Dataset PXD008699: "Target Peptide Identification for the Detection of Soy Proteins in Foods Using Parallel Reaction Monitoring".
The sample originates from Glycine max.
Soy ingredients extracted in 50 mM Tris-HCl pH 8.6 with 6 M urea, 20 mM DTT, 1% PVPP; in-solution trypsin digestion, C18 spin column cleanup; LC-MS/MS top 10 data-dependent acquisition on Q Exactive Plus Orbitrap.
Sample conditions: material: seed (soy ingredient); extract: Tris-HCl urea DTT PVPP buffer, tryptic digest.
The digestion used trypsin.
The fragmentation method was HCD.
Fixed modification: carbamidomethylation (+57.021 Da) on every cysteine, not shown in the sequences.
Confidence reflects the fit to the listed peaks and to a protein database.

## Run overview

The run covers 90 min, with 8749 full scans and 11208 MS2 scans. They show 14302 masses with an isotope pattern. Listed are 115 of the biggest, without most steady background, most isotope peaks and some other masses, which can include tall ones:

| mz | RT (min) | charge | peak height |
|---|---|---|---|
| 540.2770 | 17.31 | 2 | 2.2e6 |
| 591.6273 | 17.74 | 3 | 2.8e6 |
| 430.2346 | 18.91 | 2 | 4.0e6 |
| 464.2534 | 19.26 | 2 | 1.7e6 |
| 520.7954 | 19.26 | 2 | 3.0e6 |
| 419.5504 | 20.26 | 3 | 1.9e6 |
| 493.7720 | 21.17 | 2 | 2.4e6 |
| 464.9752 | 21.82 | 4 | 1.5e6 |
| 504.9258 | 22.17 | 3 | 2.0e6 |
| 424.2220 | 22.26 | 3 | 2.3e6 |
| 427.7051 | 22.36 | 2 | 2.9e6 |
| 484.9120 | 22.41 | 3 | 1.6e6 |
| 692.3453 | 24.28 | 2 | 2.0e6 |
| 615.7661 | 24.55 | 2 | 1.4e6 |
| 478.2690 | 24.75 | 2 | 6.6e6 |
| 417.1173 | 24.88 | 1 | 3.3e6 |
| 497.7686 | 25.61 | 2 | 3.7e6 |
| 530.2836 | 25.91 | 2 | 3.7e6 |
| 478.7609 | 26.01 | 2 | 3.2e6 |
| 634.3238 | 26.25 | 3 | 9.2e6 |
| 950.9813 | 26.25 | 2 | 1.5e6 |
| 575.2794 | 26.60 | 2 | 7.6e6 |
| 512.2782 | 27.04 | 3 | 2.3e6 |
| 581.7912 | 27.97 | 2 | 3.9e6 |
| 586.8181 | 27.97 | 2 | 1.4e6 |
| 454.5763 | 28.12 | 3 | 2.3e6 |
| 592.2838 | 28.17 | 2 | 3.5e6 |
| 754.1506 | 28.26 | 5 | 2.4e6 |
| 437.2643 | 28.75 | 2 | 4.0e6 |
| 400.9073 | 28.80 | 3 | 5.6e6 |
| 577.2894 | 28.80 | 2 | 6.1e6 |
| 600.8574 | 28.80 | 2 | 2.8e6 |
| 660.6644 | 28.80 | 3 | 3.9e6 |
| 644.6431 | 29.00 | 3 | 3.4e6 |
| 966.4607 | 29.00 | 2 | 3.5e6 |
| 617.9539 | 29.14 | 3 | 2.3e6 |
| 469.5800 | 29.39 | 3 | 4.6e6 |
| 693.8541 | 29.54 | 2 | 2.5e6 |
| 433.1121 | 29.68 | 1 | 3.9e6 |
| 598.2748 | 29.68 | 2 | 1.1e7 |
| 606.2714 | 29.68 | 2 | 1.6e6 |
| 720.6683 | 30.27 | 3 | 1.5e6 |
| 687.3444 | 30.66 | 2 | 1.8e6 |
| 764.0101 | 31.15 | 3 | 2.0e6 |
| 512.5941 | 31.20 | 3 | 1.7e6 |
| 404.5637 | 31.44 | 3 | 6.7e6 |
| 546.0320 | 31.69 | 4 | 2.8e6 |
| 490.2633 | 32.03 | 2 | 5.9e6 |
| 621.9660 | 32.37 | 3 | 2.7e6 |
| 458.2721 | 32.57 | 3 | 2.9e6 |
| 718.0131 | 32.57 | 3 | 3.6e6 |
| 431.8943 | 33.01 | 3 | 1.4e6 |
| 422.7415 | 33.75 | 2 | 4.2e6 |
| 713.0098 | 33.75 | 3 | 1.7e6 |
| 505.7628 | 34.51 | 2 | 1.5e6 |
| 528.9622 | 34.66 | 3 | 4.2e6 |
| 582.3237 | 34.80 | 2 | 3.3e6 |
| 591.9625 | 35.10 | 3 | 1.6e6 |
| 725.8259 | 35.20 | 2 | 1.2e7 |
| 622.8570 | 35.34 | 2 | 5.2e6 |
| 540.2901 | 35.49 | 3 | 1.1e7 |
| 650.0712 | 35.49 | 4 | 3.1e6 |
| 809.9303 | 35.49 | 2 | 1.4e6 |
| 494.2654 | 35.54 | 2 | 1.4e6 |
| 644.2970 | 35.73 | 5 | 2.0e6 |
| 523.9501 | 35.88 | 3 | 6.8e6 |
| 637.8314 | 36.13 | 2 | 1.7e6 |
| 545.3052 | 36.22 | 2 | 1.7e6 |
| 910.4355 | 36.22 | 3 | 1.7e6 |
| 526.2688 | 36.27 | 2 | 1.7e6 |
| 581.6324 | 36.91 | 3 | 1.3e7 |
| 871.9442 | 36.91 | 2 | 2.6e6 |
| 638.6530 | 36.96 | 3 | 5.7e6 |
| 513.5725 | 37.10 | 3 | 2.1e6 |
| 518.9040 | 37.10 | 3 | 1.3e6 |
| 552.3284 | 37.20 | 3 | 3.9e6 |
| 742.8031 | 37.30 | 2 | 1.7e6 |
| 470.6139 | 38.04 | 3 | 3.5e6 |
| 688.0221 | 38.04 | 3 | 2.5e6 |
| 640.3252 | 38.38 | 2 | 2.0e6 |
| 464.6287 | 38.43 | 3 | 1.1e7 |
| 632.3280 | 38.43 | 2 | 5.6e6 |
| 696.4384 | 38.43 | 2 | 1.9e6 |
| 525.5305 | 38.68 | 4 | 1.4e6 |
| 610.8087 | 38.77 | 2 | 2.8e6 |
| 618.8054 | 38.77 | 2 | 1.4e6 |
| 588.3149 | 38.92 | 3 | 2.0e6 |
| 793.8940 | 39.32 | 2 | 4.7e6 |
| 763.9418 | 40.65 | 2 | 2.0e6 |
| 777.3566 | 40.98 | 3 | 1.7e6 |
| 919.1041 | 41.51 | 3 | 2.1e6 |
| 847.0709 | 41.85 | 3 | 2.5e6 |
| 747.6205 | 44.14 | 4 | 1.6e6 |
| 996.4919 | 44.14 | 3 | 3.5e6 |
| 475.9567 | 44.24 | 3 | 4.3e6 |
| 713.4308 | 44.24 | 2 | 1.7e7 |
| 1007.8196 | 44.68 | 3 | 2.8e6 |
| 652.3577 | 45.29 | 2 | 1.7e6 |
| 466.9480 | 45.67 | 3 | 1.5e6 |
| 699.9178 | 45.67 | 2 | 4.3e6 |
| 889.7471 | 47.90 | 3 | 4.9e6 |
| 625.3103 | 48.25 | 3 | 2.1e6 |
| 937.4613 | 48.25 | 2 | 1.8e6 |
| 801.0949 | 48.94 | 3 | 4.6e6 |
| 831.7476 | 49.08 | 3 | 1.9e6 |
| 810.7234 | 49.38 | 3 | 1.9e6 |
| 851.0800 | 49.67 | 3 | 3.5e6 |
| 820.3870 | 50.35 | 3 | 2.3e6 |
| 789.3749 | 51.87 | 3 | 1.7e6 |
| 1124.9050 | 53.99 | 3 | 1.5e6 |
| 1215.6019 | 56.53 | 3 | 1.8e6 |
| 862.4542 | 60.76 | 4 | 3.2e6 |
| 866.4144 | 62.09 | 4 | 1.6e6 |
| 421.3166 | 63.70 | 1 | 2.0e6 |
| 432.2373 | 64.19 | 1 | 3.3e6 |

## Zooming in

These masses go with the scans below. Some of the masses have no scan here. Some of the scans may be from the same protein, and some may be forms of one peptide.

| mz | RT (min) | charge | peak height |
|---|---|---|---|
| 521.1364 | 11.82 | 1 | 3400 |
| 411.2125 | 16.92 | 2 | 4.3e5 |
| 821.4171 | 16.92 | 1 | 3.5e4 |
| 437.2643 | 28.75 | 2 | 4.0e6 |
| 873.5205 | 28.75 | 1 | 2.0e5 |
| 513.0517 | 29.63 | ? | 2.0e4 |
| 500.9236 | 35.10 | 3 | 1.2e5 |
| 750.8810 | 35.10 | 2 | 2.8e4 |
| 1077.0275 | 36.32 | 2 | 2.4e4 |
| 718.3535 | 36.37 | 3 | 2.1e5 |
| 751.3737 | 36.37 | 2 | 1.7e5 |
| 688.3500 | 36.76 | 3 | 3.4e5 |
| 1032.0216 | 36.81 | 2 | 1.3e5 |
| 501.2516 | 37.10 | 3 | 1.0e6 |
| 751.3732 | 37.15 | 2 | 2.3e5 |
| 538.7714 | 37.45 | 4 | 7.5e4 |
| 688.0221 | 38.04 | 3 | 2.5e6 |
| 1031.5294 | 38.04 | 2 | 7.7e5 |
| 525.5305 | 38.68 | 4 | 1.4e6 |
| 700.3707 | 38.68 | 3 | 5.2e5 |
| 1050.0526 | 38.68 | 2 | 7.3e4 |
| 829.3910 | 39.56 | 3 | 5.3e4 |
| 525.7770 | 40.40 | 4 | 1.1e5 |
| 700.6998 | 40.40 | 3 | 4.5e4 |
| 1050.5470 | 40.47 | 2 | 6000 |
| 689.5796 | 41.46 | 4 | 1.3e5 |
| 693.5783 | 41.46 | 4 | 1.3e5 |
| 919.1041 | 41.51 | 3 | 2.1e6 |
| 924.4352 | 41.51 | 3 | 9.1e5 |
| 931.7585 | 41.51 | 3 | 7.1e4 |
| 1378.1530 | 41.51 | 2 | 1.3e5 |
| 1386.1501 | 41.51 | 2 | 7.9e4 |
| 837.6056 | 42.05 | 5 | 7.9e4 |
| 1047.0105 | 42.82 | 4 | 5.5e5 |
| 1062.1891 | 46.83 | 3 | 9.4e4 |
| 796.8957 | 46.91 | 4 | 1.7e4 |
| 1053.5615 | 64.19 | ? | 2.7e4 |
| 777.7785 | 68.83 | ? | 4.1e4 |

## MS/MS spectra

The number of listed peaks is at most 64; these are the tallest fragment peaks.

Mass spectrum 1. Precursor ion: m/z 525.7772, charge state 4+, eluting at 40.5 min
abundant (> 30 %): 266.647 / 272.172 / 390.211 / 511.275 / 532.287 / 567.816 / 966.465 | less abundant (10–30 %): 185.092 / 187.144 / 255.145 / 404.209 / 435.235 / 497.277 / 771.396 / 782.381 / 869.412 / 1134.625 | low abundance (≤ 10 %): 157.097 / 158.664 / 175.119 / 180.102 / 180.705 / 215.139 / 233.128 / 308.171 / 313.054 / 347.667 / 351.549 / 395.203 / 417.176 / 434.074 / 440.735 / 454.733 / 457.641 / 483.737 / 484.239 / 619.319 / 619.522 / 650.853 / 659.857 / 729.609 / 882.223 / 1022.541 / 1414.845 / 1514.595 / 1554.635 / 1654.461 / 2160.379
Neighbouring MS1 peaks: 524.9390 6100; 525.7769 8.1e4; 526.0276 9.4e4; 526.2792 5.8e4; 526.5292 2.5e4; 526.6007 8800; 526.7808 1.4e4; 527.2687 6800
Peak labels:
- 175.119: y1 +R
- 272.172: y2 +P
- 435.235: y3 +Y
- 532.287: y4 +P
- 266.647: y4²⁺
- 619.319: y5 +S
- 782.381: y6 +Y
- 869.412: y7 +S
- 966.465: y8 +P
- 483.737: y8²⁺
- 215.139: b2 +LT
- 771.396: b7
- 511.275: b9²⁺ +LH
- 1134.625: b10 +L
- 567.816: b10²⁺
- 659.857: b12²⁺ +PS
- 255.145: y2-NH3
- 650.853: b12-H2O²⁺
- 187.144: a2
- 157.097: int. PS-CO
- 185.092: int. PS
- 308.171: int. GLH
- 484.239: y8²⁺ isotope
Best candidate: LTLN(+0.98)RN(+0.98)GLHLPSYSPYPR
Assignment confidence: 95%
Source protein: Glycinin G4 (GY4, P02858)

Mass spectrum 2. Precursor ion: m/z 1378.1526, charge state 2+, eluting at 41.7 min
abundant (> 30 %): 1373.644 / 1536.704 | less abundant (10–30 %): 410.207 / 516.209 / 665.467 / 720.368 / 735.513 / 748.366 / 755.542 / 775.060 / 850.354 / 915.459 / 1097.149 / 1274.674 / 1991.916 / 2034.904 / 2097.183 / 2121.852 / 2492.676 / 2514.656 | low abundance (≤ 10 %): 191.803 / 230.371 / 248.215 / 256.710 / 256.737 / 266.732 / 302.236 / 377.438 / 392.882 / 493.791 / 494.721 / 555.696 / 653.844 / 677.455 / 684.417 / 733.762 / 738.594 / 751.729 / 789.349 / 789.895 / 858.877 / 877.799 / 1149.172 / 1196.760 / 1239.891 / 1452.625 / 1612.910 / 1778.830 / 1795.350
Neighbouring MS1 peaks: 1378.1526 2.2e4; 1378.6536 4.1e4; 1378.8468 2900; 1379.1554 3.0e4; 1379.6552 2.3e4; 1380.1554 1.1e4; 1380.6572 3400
Peak labels:
- 915.459: y7
- 1373.644: y11
- 1536.704: y12 +Y
- 1778.830: y14 +IE
- 410.207: b3 +VFY
- 748.366: b7-NH3
Best candidate: VFYLAGNPDIEYPETMQQQQQQK
Assignment confidence: 60%
Other contenders: other (prob. 40%)
Source protein: Glycinin G4 (GY4, P02858), if the peptide is right

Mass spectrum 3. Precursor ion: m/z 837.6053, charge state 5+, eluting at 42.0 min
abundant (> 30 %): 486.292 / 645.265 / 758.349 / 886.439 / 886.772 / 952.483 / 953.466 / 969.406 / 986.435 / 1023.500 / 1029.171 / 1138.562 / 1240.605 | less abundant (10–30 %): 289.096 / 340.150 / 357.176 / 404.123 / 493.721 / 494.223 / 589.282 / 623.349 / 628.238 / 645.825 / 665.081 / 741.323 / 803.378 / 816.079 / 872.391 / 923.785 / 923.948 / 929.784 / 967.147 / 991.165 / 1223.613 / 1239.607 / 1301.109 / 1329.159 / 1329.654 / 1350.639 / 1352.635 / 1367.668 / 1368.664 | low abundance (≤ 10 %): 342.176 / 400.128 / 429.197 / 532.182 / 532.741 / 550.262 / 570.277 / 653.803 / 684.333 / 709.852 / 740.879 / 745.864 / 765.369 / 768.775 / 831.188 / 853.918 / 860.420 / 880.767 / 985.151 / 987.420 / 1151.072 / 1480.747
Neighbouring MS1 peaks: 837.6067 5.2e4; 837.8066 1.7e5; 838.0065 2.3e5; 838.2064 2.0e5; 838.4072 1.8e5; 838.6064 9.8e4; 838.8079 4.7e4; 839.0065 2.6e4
Peak labels:
- 486.292: y4
- 623.349: y5 +H
- 952.483: y8 +NSQ
- 1138.562: y9 +W
- 1239.607: y10 +T
- 1367.668: y11 +Q
- 684.333: y11²⁺
- 1480.747: y12 +I
- 740.879: y12²⁺
- 1329.159: y23²⁺
- 886.439: y23³⁺
- 967.147: y25³⁺ +LE
- 1029.171: y27³⁺ +N(+0.98)A
- 357.176: b3 +LNE
- 645.265: b5 +CQ
- 758.349: b6 +L
- 872.391: b7 +N
- 986.435: b8 +N
- 1352.635: b24²⁺
- 1350.639: y11-NH3
- 953.466: y17-H2O²⁺
- 340.150: b3-NH3
- 628.238: b5-NH3
- 741.323: b6-NH3
- 969.406: b8-NH3
- 289.096: int. CQ
- 342.176: int. LNN
- 404.123: int. NEC
- 429.197: int. N(+0.98)ALE
- 532.182: int. NECQ
- 886.772: y23³⁺ isotope
- 1240.605: y10 isotope
- 1329.654: y23²⁺ isotope
- 1368.664: y11 isotope
Best candidate: LNECQLNNLN(+0.98)ALEPDHRVESEGGLIQTWNSQHPELK
Assignment confidence: 20%
Other contenders: LNECQLNNLNALEPDHR(+0.98)VESEGGLIQTWNSQHPELK (prob. 15%); other (prob. 65%)
The doubt is over which residue is modified.
Source protein: Glycinin G4 (GY4, P02858), if the peptide is right

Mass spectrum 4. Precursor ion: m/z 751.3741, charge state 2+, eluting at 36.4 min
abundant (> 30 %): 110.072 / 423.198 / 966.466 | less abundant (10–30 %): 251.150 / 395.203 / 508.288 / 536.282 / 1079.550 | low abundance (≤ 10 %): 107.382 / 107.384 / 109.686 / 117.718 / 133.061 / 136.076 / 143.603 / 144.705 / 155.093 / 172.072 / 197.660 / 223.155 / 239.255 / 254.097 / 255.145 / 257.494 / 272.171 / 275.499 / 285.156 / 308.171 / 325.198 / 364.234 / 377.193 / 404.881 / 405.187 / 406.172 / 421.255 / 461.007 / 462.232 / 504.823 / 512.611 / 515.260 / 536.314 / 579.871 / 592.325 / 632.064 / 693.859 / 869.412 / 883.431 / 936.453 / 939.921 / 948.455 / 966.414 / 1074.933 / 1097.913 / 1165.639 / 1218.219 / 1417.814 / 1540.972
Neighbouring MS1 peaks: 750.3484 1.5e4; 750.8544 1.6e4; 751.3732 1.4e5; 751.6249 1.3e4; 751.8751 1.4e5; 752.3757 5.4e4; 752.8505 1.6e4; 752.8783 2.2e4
Relative to scan 1, the neutral mass is about 598.35 Da lighter. The peaks in common include scan 1's y2, y7 and y8. Moved by the same mass: that scan's b10 to 536.282 (b5 here).
Peak labels:
- 272.171: y2 +PR
- 869.412: y7
- 966.466: y8 +P
- 1079.550: y9 +L
- 693.859: y12²⁺ +GLH
- 423.198: b4
- 536.282: b5 +L
- 883.431: b8 +PSY
- 255.145: y2-NH3
- 515.260: y4-NH3
- 948.455: y8-H2O
- 405.187: b4-H2O
- 406.172: b4-NH3
- 395.203: a4
- 508.288: a5
- 223.155: int. LH-CO
- 251.150: int. LH
- 308.171: int. GLH
- 364.234: int. LHL
- 421.255: int. GLHL
- 110.072: imm. H
- 136.076: imm. Y
Best candidate: N(+0.98)GLHLPSYSPYPR
Assignment confidence: 75%
Other contenders: other (prob. 25%)
Source protein: Glycinin G4 (GY4, P02858), if the peptide is right

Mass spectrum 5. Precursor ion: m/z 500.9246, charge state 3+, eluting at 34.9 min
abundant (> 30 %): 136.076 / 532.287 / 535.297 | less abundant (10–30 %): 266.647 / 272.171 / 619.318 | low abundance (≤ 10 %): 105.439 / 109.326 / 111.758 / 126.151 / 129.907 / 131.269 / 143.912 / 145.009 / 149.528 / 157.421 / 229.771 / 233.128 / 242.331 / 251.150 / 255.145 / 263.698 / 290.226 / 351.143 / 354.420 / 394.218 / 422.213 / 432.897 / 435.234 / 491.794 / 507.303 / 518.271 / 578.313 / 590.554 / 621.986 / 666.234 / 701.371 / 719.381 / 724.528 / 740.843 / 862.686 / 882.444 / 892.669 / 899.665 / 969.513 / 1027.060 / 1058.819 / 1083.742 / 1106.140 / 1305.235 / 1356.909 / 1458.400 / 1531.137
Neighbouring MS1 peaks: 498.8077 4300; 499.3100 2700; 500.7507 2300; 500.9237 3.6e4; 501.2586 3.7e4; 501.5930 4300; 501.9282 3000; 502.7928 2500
Compared with scan 1, this peptide measures about 599.33 Da lighter. The peaks in common include scan 1's y2, y3, y4, y4²⁺ and y5. Shifted by that mass: that scan's b10 to 535.297 (b5 here).
Peak labels:
- 272.171: y2 +PR
- 435.234: y3 +Y
- 532.287: y4 +P
- 266.647: y4²⁺
- 619.318: y5 +S
- 422.213: b4
- 535.297: b5 +L
- 719.381: b7 +PS
- 882.444: b8 +Y
- 255.145: y2-NH3
- 518.271: b5-NH3
- 701.371: b7-H2O
- 394.218: a4
- 507.303: a5
- 251.150: int. LH
- 136.076: imm. Y
Best candidate: NGLHLPSYSPYPR
Assignment confidence: 99%
Source protein: Glycinin G4 (GY4, P02858)

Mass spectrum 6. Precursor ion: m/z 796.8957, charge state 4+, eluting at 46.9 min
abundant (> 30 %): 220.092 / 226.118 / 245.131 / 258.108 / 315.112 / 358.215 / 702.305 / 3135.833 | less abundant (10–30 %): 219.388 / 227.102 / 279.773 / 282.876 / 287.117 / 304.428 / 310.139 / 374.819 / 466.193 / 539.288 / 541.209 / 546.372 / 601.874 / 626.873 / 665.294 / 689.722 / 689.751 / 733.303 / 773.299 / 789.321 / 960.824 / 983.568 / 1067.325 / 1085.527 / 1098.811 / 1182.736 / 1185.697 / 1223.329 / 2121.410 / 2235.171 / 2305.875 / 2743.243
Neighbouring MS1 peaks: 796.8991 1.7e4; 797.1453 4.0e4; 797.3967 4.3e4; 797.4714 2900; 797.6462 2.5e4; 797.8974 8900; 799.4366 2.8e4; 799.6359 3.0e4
Peak labels:
- 220.092: y2 +SN
- 702.305: y6
- 245.131: b2 +MI
- 358.215: b3 +I
- 983.568: b10
- 626.873: b13²⁺ +LGV
- 315.112: int. PGC
- 541.209: int. PGCPE
- 733.303: int. PETFEE
Best candidate: MIIIAQGKGALGVAIPGCPETFEEPQEQSN
Assignment confidence: 60%
Other contenders: other (prob. 40%)
Source protein: Glycinin G4 (GY4, P02858), if the peptide is right

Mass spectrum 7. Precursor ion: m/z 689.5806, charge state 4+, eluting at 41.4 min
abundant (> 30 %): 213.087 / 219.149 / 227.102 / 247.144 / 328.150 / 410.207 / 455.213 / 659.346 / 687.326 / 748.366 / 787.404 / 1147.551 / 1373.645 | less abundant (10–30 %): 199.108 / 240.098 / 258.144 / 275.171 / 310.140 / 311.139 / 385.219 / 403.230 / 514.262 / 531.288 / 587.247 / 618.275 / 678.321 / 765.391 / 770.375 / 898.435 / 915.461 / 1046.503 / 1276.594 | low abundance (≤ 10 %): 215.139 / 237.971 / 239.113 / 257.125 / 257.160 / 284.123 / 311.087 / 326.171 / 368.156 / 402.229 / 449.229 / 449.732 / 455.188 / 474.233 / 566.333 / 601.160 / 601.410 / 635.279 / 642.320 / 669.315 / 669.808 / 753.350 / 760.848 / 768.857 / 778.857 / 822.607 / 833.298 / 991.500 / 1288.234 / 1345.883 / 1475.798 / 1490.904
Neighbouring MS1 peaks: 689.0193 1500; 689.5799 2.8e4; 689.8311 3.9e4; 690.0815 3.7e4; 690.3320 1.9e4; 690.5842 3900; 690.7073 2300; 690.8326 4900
Peak labels:
- 275.171: y2 +QK
- 403.230: y3 +Q
- 531.288: y4 +Q
- 659.346: y5 +Q
- 787.404: y6 +Q
- 915.461: y7 +Q
- 1046.503: y8 +M
- 1147.551: y9 +T
- 1276.594: y10 +E
- 1373.645: y11 +P
- 687.326: y11²⁺
- 768.857: y12²⁺ +Y
- 247.144: b2 +VF
- 410.207: b3 +Y
- 765.391: b7
- 257.160: y2-H2O
- 258.144: y2-NH3
- 385.219: y3-H2O
- 514.262: y4-NH3
- 642.320: y5-NH3
- 770.375: y6-NH3
- 898.435: y7-NH3
- 678.321: y11-H2O²⁺
- 748.366: b7-NH3
- 219.149: a2
- 199.108: int. PE-CO
- 213.087: int. PD
- 227.102: int. PE
- 257.125: int. QQ
- 310.140: int. PET-H2O
- 311.139: int. FY
- 326.171: int. PDI
- 328.150: int. PET
- 455.213: int. PDIE
- 587.247: int. PETMQ
- 618.275: int. PDIEY
Best candidate: VFYLAGNPDIEYPETMQQQQQQK
Assignment confidence: 99%
Source protein: Glycinin G4 (GY4, P02858)

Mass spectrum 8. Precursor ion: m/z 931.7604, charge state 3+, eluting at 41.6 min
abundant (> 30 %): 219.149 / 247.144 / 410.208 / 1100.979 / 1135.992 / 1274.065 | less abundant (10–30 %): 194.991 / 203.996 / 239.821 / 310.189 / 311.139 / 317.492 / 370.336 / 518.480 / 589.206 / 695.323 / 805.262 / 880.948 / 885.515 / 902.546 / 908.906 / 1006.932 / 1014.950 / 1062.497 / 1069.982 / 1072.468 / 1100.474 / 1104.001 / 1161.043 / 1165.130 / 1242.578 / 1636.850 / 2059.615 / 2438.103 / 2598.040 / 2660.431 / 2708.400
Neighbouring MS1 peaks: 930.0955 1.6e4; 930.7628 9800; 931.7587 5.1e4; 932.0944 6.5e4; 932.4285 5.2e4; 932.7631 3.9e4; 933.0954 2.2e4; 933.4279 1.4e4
Peak labels:
- 1062.497: y8
- 695.323: y11²⁺ +PET
- 908.906: y14²⁺ +IE(+21.98)Y
- 1014.950: y16²⁺ +PD
- 1100.474: y18²⁺ +GN
- 1135.992: y19²⁺ +A
- 1274.065: y21²⁺ +YL
- 247.144: b2 +VF
- 410.208: b3 +Y
- 1104.001: y19-CH4SO²⁺
- 219.149: a2
- 311.139: int. FY
Best candidate: VFYLAGNPDIEYPETM(+15.99)QQQQQQK and a sodium ion in place of a proton (+21.982 Da), position not fixed by the fragments
Assignment confidence: 40%
Other contenders: other (prob. 60%)
Source protein: Glycinin G4 (GY4, P02858), if the peptide is right

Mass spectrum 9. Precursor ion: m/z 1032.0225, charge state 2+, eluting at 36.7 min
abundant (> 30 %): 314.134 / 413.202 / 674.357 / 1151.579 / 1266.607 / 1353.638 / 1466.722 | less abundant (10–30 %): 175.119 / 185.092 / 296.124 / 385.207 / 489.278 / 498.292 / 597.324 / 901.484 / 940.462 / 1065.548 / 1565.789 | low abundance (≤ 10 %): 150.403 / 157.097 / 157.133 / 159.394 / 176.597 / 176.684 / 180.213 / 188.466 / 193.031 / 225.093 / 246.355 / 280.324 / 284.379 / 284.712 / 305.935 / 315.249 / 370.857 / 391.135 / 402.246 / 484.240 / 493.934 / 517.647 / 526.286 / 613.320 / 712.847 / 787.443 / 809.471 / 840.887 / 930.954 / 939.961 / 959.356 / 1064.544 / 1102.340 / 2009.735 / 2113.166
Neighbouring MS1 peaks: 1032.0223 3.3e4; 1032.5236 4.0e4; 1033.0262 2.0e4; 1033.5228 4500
Peak labels:
- 175.119: y1 +R
- 402.246: y3 +QV
- 489.278: y4 +S
- 674.357: y6 +GQ
- 787.443: y7 +L
- 901.484: y8 +N
- 1064.544: y9 +Y
- 1151.579: y10 +S
- 1266.607: y11 +N(+0.98)
- 1353.638: y12 +S
- 1466.722: y13 +L
- 1565.789: y14 +V
- 939.961: y17²⁺ +PSE
- 597.324: b6
- 930.954: y17-H2O²⁺
- 157.133: a2
- 157.097: int. PS-CO
- 185.092: int. PS
- 296.124: int. PSE-H2O
- 314.134: int. PSE
- 413.202: int. PSEV
- 526.286: int. PSEVL
- 613.320: int. PSEVLS
- 1065.548: y9 isotope
Best candidate: AIPSEVLSN(+0.98)SYNLGQSQVR
Assignment confidence: 99%
Source protein: a variant or close relative of Glycinin G4 (GY4, P02858)

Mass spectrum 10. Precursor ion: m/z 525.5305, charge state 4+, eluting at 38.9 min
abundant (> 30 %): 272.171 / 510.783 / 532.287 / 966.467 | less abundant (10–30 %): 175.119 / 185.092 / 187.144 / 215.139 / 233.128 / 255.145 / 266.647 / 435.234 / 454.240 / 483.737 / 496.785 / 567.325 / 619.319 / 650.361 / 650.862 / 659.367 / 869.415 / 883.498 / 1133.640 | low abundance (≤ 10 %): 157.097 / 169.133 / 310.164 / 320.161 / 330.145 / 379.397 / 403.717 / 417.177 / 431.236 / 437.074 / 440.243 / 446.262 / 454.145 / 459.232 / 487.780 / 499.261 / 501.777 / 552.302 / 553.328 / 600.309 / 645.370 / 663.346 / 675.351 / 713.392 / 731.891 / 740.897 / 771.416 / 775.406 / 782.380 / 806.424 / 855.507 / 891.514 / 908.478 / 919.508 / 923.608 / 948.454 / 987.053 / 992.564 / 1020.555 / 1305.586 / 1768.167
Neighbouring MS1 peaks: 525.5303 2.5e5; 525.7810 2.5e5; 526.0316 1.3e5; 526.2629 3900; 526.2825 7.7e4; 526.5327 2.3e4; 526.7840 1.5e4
Relative to scan 1, the neutral mass is about 0.99 Da lighter. Shared peaks include scan 1's y3, y4, y4²⁺, y5, y6, y7, y8 and y8²⁺. Shifted by that mass, divided by the ion's charge: that scan's b9²⁺ to 510.783, b10 to 1133.640, b10²⁺ to 567.325, b12²⁺ to 659.367.
Peak labels:
- 175.119: y1 +R
- 272.171: y2 +P
- 435.234: y3 +Y
- 532.287: y4 +P
- 266.647: y4²⁺
- 619.319: y5 +S
- 310.164: y5²⁺
- 782.380: y6 +Y
- 869.415: y7 +S
- 966.467: y8 +P
- 483.737: y8²⁺
- 215.139: b2 +LT
- 713.392: b6
- 883.498: b8 +GL
- 1020.555: b9 +H
- 510.783: b9²⁺
- 1133.640: b10 +L
- 567.325: b10²⁺
- 659.367: b12²⁺ +PS
- 740.897: b13²⁺ +Y
- 255.145: y2-NH3
- 948.454: y8-H2O
- 501.777: b9-H2O²⁺
- 650.361: b12-H2O²⁺
- 731.891: b13-H2O²⁺
- 775.406: b14-H2O²⁺
- 187.144: a2
- 855.507: a8
- 992.564: a9
- 157.097: int. PS-CO
- 185.092: int. PS
- 499.261: int. LNRN(+0.98)
- 650.862: b12-H2O²⁺ isotope
Best candidate: LTLNRN(+0.98)GLHLPSYSPYPR
Assignment confidence: 90%
Other contenders: LTLN(+0.98)RNGLHLPSYSPYPR (prob. 10%)
The doubt is over which residue is modified.
Source protein: Glycinin G4 (GY4, P02858)

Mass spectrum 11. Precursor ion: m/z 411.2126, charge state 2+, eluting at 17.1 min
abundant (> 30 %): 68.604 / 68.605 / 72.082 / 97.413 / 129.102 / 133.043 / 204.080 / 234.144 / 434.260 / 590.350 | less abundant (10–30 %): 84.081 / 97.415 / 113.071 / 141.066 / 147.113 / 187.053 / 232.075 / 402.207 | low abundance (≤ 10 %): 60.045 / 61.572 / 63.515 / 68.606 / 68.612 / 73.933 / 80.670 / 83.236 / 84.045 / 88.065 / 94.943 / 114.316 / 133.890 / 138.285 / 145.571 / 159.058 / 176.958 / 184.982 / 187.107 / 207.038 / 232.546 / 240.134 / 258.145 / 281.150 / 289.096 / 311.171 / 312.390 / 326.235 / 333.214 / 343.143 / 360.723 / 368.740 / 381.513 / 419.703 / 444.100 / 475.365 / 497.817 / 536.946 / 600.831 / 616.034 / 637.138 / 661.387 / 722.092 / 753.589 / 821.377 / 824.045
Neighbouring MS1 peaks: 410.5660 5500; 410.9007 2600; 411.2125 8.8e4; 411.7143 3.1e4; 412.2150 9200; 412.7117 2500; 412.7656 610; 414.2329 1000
Peak labels:
- 147.113: y1 +K
- 234.144: y2 +S
- 333.214: y3 +V
- 434.260: y4 +T
- 590.350: y6 +GV
- 661.387: y7 +A
- 232.075: b2 +CA
- 289.096: b3 +G
- 129.102: y1-H2O
- 133.043: a1
- 204.080: a2
- 402.207: p-H2O²⁺
- 187.107: int. VS
- 240.134: int. GVT-H2O
- 258.145: int. GVT
- 60.045: imm. S
- 72.082: imm. V
- 84.081: imm. K-NH3
Best candidate: CAGVTVSK
Assignment confidence: 99%
Source protein: Glycinin G4 (GY4, P02858) (or a close relative)

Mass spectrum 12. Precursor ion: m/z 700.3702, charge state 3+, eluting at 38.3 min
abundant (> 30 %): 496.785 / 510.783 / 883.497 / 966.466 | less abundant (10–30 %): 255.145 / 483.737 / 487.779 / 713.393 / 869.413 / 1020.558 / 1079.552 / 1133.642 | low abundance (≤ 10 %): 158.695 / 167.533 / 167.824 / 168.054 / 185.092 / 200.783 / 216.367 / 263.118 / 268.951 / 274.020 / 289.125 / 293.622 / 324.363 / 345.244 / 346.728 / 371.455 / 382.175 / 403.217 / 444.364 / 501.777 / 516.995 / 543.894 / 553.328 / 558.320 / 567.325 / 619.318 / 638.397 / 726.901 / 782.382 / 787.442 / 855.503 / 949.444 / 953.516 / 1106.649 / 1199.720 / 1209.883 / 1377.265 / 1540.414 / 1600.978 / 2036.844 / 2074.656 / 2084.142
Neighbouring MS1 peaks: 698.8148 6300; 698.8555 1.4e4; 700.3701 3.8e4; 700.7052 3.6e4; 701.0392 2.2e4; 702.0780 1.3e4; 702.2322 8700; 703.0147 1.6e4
The same neutral mass as scan 10, in a different charge state. Recurring here: that scan's b9²⁺, b10, b10²⁺, y5, y6, y7, y8 and y8²⁺.
Peak labels:
- 619.318: y5
- 782.382: y6 +Y
- 869.413: y7 +S
- 966.466: y8 +P
- 483.737: y8²⁺
- 1079.552: y9 +L
- 713.393: b6
- 883.497: b8 +GL
- 1020.558: b9 +H
- 510.783: b9²⁺
- 1133.642: b10 +L
- 567.325: b10²⁺
- 255.145: y2-NH3
- 949.444: y8-NH3
- 501.777: b9-H2O²⁺
- 558.320: b10-H2O²⁺
- 855.503: a8
- 185.092: int. PS
Best candidate: LTLNRN(+0.98)GLHLPSYSPYPR
Assignment confidence: 85%
Other contenders: LTLN(+0.98)RNGLHLPSYSPYPR (prob. 5%)
The doubt is over which residue is modified.
Source protein: Glycinin G4 (GY4, P02858)

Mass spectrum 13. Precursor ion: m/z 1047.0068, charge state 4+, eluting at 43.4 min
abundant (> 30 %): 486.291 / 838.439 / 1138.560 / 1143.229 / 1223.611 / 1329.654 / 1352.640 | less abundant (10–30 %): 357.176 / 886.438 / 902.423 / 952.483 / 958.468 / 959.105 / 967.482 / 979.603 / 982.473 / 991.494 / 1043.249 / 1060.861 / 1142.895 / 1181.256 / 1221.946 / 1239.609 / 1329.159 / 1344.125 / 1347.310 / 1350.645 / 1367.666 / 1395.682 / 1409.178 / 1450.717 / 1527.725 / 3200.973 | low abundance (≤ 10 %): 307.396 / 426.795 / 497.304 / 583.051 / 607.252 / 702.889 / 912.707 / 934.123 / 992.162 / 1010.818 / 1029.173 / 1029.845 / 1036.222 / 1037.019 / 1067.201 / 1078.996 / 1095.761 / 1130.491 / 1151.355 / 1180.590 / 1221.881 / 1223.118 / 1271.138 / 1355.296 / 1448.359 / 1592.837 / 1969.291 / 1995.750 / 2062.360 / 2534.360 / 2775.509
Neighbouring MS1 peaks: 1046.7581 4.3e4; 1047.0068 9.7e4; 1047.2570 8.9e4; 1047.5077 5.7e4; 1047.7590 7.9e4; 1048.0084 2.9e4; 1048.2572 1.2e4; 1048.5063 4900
Peak labels:
- 486.291: y4
- 838.439: y7 +SQH
- 952.483: y8 +N
- 1138.560: y9 +W
- 1239.609: y10 +T
- 1367.666: y11 +Q
- 1223.118: y21²⁺
- 1329.159: y23²⁺ +PD
- 886.438: y23³⁺
- 357.176: b3 +LNE
- 1352.640: b24²⁺
- 1409.178: b25²⁺ +I
- 982.473: b26³⁺ +Q
- 1350.645: y11-NH3
- 1344.125: b24-NH3²⁺
- 1223.611: y21²⁺ isotope
- 1329.654: y23²⁺ isotope
Best candidate: LNECQ(+0.98)LNNLNALEPDHRVESEGGLIQTWNSQHPELK picked at isotope +1
Assignment confidence: 85%
Other contenders: other (prob. 15%)
Source protein: Glycinin G4 (GY4, P02858)

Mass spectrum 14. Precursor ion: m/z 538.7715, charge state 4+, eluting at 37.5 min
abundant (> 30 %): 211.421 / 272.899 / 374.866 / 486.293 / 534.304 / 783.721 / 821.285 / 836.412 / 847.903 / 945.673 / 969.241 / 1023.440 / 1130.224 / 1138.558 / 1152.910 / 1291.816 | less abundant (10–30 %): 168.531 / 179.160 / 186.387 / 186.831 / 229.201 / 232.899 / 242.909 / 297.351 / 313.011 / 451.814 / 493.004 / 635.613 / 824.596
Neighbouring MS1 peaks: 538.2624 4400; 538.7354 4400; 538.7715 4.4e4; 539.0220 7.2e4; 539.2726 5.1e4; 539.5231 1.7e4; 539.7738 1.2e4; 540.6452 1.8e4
Peak labels:
- 486.293: y4
- 1138.558: y9
Best candidate: VESEGGLIQTWNSQHPELK
Assignment confidence: 60%
Other contenders: other (prob. 40%)
Source protein: Glycinin G4 (GY4, P02858), if the peptide is right

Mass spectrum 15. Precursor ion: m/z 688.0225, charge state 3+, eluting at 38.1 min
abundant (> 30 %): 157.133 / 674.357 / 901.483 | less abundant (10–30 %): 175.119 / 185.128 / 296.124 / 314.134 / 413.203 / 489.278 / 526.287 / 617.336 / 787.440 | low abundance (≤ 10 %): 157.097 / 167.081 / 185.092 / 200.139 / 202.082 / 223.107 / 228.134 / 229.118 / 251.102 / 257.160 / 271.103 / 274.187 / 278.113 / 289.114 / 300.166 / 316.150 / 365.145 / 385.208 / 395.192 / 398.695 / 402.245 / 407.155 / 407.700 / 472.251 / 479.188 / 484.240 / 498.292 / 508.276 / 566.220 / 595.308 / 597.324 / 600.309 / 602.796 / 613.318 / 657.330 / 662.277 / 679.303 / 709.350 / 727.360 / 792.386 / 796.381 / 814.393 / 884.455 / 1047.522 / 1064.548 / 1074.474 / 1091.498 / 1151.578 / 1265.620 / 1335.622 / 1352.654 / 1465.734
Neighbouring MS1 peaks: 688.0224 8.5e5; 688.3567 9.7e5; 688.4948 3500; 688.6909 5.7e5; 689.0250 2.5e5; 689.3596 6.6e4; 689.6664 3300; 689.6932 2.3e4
Relative to scan 9, this peptide measures about 0.98 Da lighter. Shared peaks include scan 9's y1, y3, y4, y6, y7, y8, y9 and y10. Shifted by that mass: that scan's y11 to 1265.620, y12 to 1352.654, y13 to 1465.734.
Peak labels:
- 175.119: y1 +R
- 274.187: y2 +V
- 402.245: y3 +Q
- 489.278: y4 +S
- 617.336: y5 +Q
- 674.357: y6 +G
- 787.440: y7 +L
- 901.483: y8 +N
- 1064.548: y9 +Y
- 1151.578: y10 +S
- 1265.620: y11 +N
- 1352.654: y12 +S
- 1465.734: y13 +L
- 185.128: b2 +AI
- 597.324: b6
- 257.160: y2-NH3
- 472.251: y4-NH3
- 600.309: y5-NH3
- 300.166: y5-H2O²⁺
- 657.330: y6-NH3
- 884.455: y8-NH3
- 1047.522: y9-NH3
- 1335.622: y12-NH3
- 157.133: a2
- 157.097: int. PS-CO
- 167.081: int. PS-H2O
- 185.092: int. PS
- 200.139: int. NL-CO
- 202.082: int. SN
- 223.107: int. SY-CO
- 228.134: int. NL
- 229.118: int. EV
- 251.102: int. SY
- 271.103: int. SNS-H2O
- 278.113: int. YN
- 289.114: int. SNS
- 296.124: int. PSE-H2O
- 314.134: int. PSE
- 316.150: int. SEV
- 365.145: int. NSY
- 413.203: int. PSEV
- 479.188: int. NSYN
- 526.287: int. PSEVL
- 613.318: int. PSEVLS
Best candidate: AIPSEVLSNSYNLGQSQVR
Assignment confidence: 99%
Source protein: a variant or close relative of Glycinin G4 (GY4, P02858)

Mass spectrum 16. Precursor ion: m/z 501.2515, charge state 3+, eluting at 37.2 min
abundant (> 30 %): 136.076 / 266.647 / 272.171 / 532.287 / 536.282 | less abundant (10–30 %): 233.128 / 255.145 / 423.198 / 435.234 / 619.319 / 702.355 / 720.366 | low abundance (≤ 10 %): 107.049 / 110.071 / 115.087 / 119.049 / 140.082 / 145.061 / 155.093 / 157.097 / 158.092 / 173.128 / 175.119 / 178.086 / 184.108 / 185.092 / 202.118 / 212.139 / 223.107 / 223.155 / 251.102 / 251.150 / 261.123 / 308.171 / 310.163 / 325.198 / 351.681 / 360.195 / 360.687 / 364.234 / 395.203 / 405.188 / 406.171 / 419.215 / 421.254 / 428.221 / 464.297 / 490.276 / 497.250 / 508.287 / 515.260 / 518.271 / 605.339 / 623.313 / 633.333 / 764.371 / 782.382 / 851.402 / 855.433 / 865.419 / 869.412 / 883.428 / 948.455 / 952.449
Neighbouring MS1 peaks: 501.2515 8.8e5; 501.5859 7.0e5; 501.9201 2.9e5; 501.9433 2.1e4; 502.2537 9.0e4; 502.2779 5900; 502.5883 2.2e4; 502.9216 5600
Compared with scan 5, this peptide measures about 0.98 Da heavier. Recurring here: that scan's y2, y3, y4, y4²⁺ and y5. Shifted by that mass: that scan's b4 to 423.198, b5 to 536.282, b7 to 720.366, b8 to 883.428.
Peak labels:
- 175.119: y1 +R
- 272.171: y2 +P
- 435.234: y3 +Y
- 532.287: y4 +P
- 266.647: y4²⁺
- 619.319: y5 +S
- 310.163: y5²⁺
- 782.382: y6 +Y
- 869.412: y7 +S
- 423.198: b4
- 536.282: b5 +L
- 633.333: b6 +P
- 720.366: b7 +S
- 360.687: b7²⁺
- 883.428: b8 +Y
- 158.092: y1-NH3
- 255.145: y2-NH3
- 515.260: y4-NH3
- 764.371: y6-H2O
- 851.402: y7-H2O
- 948.455: y8-H2O
- 405.188: b4-H2O
- 406.171: b4-NH3
- 518.271: b5-H2O
- 702.355: b7-H2O
- 351.681: b7-H2O²⁺
- 865.419: b8-H2O
- 952.449: b9-H2O
- 145.061: a2
- 395.203: a4
- 508.287: a5
- 605.339: a6
- 855.433: a8
- 157.097: int. PS-CO
- 185.092: int. PS
- 223.107: int. SY-CO
- 223.155: int. LH-CO
- 233.128: int. PY-CO
- 251.102: int. SY
- 251.150: int. LH
- 261.123: int. PY
- 308.171: int. GLH
- 364.234: int. LHL
- 421.254: int. GLHL
- 110.071: imm. H
- 136.076: imm. Y
Best candidate: N(+0.98)GLHLPSYSPYPR
Assignment confidence: 98%
Source protein: Glycinin G4 (GY4, P02858)

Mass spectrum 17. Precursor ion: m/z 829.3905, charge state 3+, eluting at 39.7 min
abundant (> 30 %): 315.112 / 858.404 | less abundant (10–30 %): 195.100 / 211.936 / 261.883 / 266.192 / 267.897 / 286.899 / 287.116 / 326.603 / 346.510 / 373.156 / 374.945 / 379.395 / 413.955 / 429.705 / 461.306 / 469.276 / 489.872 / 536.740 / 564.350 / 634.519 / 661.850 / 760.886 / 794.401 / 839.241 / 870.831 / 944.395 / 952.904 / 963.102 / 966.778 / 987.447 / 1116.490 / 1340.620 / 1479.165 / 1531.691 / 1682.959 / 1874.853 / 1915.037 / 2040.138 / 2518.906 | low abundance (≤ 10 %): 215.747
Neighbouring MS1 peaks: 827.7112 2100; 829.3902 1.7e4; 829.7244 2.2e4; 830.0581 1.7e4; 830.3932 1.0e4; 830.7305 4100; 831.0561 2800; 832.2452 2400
Peak labels:
- 858.404: y7
- 429.705: y7²⁺
- 987.447: y8 +E
- 1116.490: y9 +E
- 952.904: y16²⁺
- 469.276: b6
- 944.395: y16-NH3²⁺
- 564.350: b7-H2O
- 315.112: int. PGC
Best candidate: GALGVAIPGCPETFEEPQEQSNR
Assignment confidence: 60%
Other contenders: other (prob. 40%)
Source protein: Glycinin G4 (GY4, P02858), if the peptide is right

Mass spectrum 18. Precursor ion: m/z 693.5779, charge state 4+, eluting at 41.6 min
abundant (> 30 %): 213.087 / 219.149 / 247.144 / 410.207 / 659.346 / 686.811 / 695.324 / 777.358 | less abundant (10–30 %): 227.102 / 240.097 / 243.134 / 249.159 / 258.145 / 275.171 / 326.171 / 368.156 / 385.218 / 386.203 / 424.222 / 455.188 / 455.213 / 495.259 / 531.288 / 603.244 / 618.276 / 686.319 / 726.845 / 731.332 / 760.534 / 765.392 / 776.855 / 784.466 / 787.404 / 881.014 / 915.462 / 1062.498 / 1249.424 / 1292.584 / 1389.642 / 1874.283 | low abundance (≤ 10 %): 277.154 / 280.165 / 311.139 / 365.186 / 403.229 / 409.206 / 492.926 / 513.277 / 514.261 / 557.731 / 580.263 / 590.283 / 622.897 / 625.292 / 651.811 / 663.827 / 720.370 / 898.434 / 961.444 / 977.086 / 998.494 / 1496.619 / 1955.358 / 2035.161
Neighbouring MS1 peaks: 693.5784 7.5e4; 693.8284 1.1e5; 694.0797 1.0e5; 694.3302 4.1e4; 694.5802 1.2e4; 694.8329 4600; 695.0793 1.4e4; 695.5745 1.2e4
Compared with scan 7, this peptide measures about 15.99 Da heavier. The peaks in common include that scan's b3, b7, y2, y3, y4, y5, y6 and y7. Moved by the same mass, divided by the ion's charge: that scan's y8 to 1062.498, y10 to 1292.584, y11 to 1389.642, y11²⁺ to 695.324, y12²⁺ to 776.855.
Peak labels:
- 275.171: y2 +QK
- 403.229: y3 +Q
- 531.288: y4 +Q
- 659.346: y5 +Q
- 787.404: y6 +Q
- 915.462: y7 +Q
- 1062.498: y8 +M(+15.99)
- 1292.584: y10 +ET
- 1389.642: y11 +P
- 695.324: y11²⁺
- 776.855: y12²⁺ +Y
- 247.144: b2 +VF
- 410.207: b3 +Y
- 765.392: b7
- 258.145: y2-NH3
- 385.218: y3-H2O
- 386.203: y3-NH3
- 513.277: y4-H2O
- 514.261: y4-NH3
- 898.434: y7-NH3
- 998.494: y8-CH4SO
- 686.319: y11-H2O²⁺
- 686.811: y11-NH3²⁺
- 219.149: a2
- 213.087: int. PD
- 227.102: int. PE
- 243.134: int. IE
- 249.159: int. YL-CO
- 277.154: int. YL
- 311.139: int. FY
- 326.171: int. PDI
- 424.222: int. FYL
- 455.213: int. PDIE
- 495.259: int. FYLA
- 603.244: int. PETM(+15.99)Q
- 618.276: int. PDIEY
- 777.358: y12²⁺ isotope
Best candidate: VFYLAGNPDIEYPETM(+15.99)QQQQQQK
Assignment confidence: 99%
Source protein: Glycinin G4 (GY4, P02858)

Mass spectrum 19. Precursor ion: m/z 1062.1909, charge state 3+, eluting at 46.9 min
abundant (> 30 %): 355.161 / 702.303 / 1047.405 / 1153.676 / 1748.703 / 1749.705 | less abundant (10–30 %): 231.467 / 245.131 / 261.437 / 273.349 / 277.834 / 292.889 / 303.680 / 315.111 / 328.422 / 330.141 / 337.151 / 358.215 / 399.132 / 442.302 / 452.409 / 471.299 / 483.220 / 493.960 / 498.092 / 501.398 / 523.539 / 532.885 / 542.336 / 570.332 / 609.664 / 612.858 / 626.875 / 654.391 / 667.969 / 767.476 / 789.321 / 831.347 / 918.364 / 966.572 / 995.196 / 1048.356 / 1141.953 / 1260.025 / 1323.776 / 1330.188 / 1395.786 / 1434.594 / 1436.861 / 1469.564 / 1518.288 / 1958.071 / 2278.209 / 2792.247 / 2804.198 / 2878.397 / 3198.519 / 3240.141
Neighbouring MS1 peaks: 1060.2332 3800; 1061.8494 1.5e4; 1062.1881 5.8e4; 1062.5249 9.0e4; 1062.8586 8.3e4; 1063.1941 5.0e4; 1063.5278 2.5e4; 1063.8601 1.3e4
Peak labels:
- 702.303: y6
- 831.347: y7 +E
- 1434.594: y12
- 1748.703: y15 +PGC
- 245.131: b2 +MI
- 358.215: b3 +I
- 471.299: b4 +I
- 542.336: b5 +A
- 1153.676: b12
- 626.875: b13²⁺ +V
- 1323.776: b14 +A
- 1436.861: b15 +I
- 330.141: y3-H2O
- 315.111: int. PGC
- 337.151: int. EPQ-H2O
- 355.161: int. EPQ
- 483.220: int. PQEQ
- 1749.705: y15 isotope
Best candidate: MIIIAQGKGALGVAIPGCPETFEEPQEQSN
Assignment confidence: 90%
Source protein: Glycinin G4 (GY4, P02858)

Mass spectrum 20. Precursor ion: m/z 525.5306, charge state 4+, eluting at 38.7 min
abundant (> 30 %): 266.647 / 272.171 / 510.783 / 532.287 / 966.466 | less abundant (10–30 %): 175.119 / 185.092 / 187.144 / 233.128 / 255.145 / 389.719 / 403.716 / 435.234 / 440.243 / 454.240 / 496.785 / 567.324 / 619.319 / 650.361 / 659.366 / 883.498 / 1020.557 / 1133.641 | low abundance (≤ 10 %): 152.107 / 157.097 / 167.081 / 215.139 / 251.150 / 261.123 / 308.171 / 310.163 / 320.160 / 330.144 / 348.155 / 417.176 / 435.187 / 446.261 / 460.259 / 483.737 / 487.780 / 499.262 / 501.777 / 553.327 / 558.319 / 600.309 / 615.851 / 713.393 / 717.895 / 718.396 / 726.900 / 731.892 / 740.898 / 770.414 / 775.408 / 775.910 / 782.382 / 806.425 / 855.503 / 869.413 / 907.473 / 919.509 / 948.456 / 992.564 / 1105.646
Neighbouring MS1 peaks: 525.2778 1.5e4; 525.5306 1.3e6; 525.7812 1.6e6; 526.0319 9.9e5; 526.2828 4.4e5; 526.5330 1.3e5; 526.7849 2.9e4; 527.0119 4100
Same precursor as scan 10 and at about the same time. Recurring here: scan 10's y4, y4²⁺, y5, y5²⁺, y6, y7, y8 and y8²⁺.
Peak labels:
- 175.119: y1 +R
- 272.171: y2 +P
- 435.234: y3 +Y
- 532.287: y4 +P
- 266.647: y4²⁺
- 619.319: y5 +S
- 310.163: y5²⁺
- 782.382: y6 +Y
- 869.413: y7 +S
- 966.466: y8 +P
- 483.737: y8²⁺
- 215.139: b2 +LT
- 713.393: b6
- 770.414: b7 +G
- 883.498: b8 +L
- 1020.557: b9 +H
- 510.783: b9²⁺
- 1133.641: b10 +L
- 567.324: b10²⁺
- 615.851: b11²⁺ +P
- 659.366: b12²⁺ +S
- 740.898: b13²⁺ +Y
- 255.145: y2-NH3
- 948.456: y8-H2O
- 501.777: b9-H2O²⁺
- 558.319: b10-H2O²⁺
- 650.361: b12-H2O²⁺
- 731.892: b13-H2O²⁺
- 775.408: b14-H2O²⁺
- 187.144: a2
- 855.503: a8
- 992.564: a9
- 1105.646: a10
- 157.097: int. PS-CO
- 167.081: int. PS-H2O
- 185.092: int. PS
- 233.128: int. PY-CO
- 251.150: int. LH
- 261.123: int. PY
- 308.171: int. GLH
- 330.144: int. PSY-H2O
- 348.155: int. PSY
- 435.187: int. PSYS
- 499.262: int. LNRN(+0.98)
- 775.910: b14-H2O²⁺ isotope
Best candidate: LTLNRN(+0.98)GLHLPSYSPYPR
Assignment confidence: 85%
Other contenders: LTLN(+0.98)RNGLHLPSYSPYPR (prob. 10%)
The doubt is over which residue is modified.
Source protein: Glycinin G4 (GY4, P02858)

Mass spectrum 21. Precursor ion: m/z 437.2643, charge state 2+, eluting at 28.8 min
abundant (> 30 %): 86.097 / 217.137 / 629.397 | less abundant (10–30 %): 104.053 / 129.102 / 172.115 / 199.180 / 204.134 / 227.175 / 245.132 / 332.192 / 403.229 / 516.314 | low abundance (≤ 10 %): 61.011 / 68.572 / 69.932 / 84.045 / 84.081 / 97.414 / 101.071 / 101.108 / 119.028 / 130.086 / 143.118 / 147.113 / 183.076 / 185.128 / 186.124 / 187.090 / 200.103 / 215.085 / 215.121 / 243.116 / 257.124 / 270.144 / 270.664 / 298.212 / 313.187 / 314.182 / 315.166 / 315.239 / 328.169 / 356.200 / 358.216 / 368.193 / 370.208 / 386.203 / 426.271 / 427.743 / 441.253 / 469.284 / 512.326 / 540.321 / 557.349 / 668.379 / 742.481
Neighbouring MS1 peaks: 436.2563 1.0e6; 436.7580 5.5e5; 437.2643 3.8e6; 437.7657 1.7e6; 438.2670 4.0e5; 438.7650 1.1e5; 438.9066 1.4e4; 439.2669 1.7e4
Peak labels:
- 147.113: y1 +K
- 204.134: y2 +G
- 332.192: y3 +Q
- 403.229: y4 +A
- 516.314: y5 +I
- 629.397: y6 +I
- 742.481: y7 +I
- 245.132: b2 +MI
- 358.216: b3 +I
- 129.102: y1-H2O
- 130.086: y1-NH3
- 186.124: y2-H2O
- 314.182: y3-H2O
- 315.166: y3-NH3
- 386.203: y4-NH3
- 217.137: a2
- 185.128: int. IA
- 199.180: int. II-CO
- 200.103: int. AQ
- 227.175: int. II
- 257.124: int. AQG
- 298.212: int. IIA
- 313.187: int. IAQ
- 370.208: int. IAQG
- 426.271: int. IIAQ
- 84.045: imm. Q-NH3
- 84.081: imm. K-NH3
- 86.097: imm. L/I
- 101.071: imm. Q
- 101.108: imm. K
- 104.053: imm. M
Best candidate: MIIIAQGK
Assignment confidence: 99%
Source protein: Glycinin G4 (GY4, P02858)

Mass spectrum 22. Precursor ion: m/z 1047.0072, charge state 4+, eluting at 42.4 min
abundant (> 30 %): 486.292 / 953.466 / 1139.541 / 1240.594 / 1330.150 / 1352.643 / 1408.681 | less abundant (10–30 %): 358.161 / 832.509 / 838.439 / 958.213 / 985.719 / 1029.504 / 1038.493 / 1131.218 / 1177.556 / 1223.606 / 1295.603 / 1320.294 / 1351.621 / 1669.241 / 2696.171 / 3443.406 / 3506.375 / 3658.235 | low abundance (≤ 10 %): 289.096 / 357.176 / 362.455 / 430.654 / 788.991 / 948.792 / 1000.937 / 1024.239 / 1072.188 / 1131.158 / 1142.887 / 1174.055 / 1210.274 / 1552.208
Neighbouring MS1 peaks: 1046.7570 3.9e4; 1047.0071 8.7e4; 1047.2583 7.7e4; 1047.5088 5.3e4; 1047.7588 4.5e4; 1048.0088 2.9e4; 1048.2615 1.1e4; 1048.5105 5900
Peak labels:
- 486.292: y4
- 838.439: y7 +SQH
- 953.466: y8 +N(+0.98)
- 1139.541: y9 +W
- 1240.594: y10 +T
- 1223.606: y21²⁺
- 1142.887: y30³⁺
- 357.176: b3 +LNE
- 1174.055: b20²⁺
- 1295.603: b23²⁺ +EGG
- 1408.681: b25²⁺ +LI
- 1351.621: y11-NH3
- 289.096: int. CQ
Best candidate: LNECQLNNLNALEPDHRVESEGGLIQTWN(+0.98)SQHPELK picked at isotope +1
Assignment confidence: 90%
Source protein: Glycinin G4 (GY4, P02858)

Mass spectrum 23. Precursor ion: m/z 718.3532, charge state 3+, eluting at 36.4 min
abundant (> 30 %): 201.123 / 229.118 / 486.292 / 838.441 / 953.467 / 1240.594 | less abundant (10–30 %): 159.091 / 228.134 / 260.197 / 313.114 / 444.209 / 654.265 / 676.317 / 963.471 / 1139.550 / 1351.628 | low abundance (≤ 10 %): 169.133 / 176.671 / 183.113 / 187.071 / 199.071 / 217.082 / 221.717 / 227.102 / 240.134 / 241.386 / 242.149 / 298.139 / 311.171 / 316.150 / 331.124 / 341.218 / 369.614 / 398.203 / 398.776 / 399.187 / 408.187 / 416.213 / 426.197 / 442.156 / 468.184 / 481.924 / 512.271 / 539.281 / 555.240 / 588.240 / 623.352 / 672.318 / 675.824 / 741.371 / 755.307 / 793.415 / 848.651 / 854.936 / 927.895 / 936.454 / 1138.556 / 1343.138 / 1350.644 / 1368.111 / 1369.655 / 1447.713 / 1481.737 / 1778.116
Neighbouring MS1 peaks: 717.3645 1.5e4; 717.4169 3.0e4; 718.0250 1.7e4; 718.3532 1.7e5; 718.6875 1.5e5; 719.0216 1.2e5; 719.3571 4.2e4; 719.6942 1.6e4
Peak labels:
- 260.197: y2 +LK
- 486.292: y4 +PE
- 623.352: y5 +H
- 838.441: y7 +SQ
- 953.467: y8 +N(+0.98)
- 1139.550: y9 +W
- 1240.594: y10 +T
- 1481.737: y12 +IQ
- 741.371: y12²⁺
- 854.936: y15²⁺ +GGL
- 229.118: b2 +VE
- 316.150: b3 +S
- 672.318: b7
- 1350.644: y11-H2O
- 1351.628: y11-NH3
- 675.824: y11-H2O²⁺
- 676.317: y11-NH3²⁺
- 298.139: b3-H2O
- 201.123: a2
- 187.071: int. EG
- 199.071: int. ES-H2O
- 217.082: int. ES
- 227.102: int. PE
- 228.134: int. GGL
- 242.149: int. IQ
- 313.114: int. N(+0.98)SQ-H2O
- 331.124: int. N(+0.98)SQ
- 341.218: int. GGLI
- 468.184: int. N(+0.98)SQH
- 159.091: imm. W
Best candidate: VESEGGLIQTWN(+0.98)SQHPELK
Assignment confidence: 99%
Source protein: Glycinin G4 (GY4, P02858)

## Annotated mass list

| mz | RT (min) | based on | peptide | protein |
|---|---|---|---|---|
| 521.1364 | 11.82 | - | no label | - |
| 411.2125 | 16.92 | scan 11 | CAGVTVSK | GY4 (or a close relative) |
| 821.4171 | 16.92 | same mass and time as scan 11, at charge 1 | CAGVTVSK | GY4 (or a close relative) |
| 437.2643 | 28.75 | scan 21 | MIIIAQGK | GY4 |
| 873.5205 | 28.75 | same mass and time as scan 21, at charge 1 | MIIIAQGK | GY4 |
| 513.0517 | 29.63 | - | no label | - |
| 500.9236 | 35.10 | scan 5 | NGLHLPSYSPYPR | GY4 |
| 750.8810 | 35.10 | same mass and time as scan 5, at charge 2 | NGLHLPSYSPYPR | GY4 |
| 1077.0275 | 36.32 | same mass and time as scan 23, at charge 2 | VESEGGLIQTWN(+0.98)SQHPELK | GY4 |
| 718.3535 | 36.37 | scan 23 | VESEGGLIQTWN(+0.98)SQHPELK | GY4 |
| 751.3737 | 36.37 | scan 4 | N(+0.98)GLHLPSYSPYPR (uncertain) | GY4, if the peptide is right |
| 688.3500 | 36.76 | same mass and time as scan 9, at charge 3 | AIPSEVLSN(+0.98)SYNLGQSQVR | a variant or close relative of GY4 |
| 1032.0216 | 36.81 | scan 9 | AIPSEVLSN(+0.98)SYNLGQSQVR | a variant or close relative of GY4 |
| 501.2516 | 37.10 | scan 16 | N(+0.98)GLHLPSYSPYPR | GY4 |
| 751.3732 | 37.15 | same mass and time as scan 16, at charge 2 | N(+0.98)GLHLPSYSPYPR | GY4 |
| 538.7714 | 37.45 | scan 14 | VESEGGLIQTWNSQHPELK (uncertain) | GY4, if the peptide is right |
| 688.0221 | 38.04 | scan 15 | AIPSEVLSNSYNLGQSQVR | a variant or close relative of GY4 |
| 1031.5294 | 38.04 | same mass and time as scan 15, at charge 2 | AIPSEVLSNSYNLGQSQVR | a variant or close relative of GY4 |
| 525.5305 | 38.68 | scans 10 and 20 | LTLNRN(+0.98)GLHLPSYSPYPR (site uncertain) | GY4 |
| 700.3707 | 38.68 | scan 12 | LTLNRN(+0.98)GLHLPSYSPYPR (site uncertain) | GY4 |
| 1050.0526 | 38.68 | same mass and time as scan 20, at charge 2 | LTLNRN(+0.98)GLHLPSYSPYPR (site uncertain) | GY4 |
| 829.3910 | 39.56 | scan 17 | GALGVAIPGCPETFEEPQEQSNR (uncertain) | GY4, if the peptide is right |
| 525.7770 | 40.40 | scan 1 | LTLN(+0.98)RN(+0.98)GLHLPSYSPYPR | GY4 |
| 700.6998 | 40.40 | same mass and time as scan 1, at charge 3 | LTLN(+0.98)RN(+0.98)GLHLPSYSPYPR | GY4 |
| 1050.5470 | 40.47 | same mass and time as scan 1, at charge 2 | LTLN(+0.98)RN(+0.98)GLHLPSYSPYPR | GY4 |
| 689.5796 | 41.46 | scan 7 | VFYLAGNPDIEYPETMQQQQQQK | GY4 |
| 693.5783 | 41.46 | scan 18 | VFYLAGNPDIEYPETM(+15.99)QQQQQQK | GY4 |
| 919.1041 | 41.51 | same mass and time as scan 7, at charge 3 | VFYLAGNPDIEYPETMQQQQQQK | GY4 |
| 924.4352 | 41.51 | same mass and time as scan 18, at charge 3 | VFYLAGNPDIEYPETM(+15.99)QQQQQQK | GY4 |
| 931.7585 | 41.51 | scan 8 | VFYLAGNPDIEYPETM(+15.99)QQQQQQK + a sodium ion in place of a proton (+21.982 Da) (site open) (only a guess) | GY4, if the peptide is right |
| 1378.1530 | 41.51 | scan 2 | VFYLAGNPDIEYPETMQQQQQQK (uncertain) | GY4, if the peptide is right |
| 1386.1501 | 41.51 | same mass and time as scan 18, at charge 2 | VFYLAGNPDIEYPETM(+15.99)QQQQQQK | GY4 |
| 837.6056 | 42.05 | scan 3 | LNECQLNNLN(+0.98)ALEPDHRVESEGGLIQTWNSQHPELK (only a guess) | GY4, if the peptide is right |
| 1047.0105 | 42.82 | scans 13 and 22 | LNECQLNNLNALEPDHRVESEGGLIQTWN(+0.98)SQHPELK picked at isotope +1 | GY4 |
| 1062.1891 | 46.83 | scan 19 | MIIIAQGKGALGVAIPGCPETFEEPQEQSN | GY4 |
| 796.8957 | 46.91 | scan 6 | MIIIAQGKGALGVAIPGCPETFEEPQEQSN (uncertain) | GY4, if the peptide is right |
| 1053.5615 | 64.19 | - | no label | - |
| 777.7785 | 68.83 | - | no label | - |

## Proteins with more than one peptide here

- Scans 1, 5, 7, 9, 10, 11, 12, 13, 15, 16, 18, 19, 20, 21, 22 and 23: 9 peptides of Glycinin G4 (GY4, P02858) or of its close relatives. Scans 2, 3, 4, 6, 8, 14 and 17 may belong here too.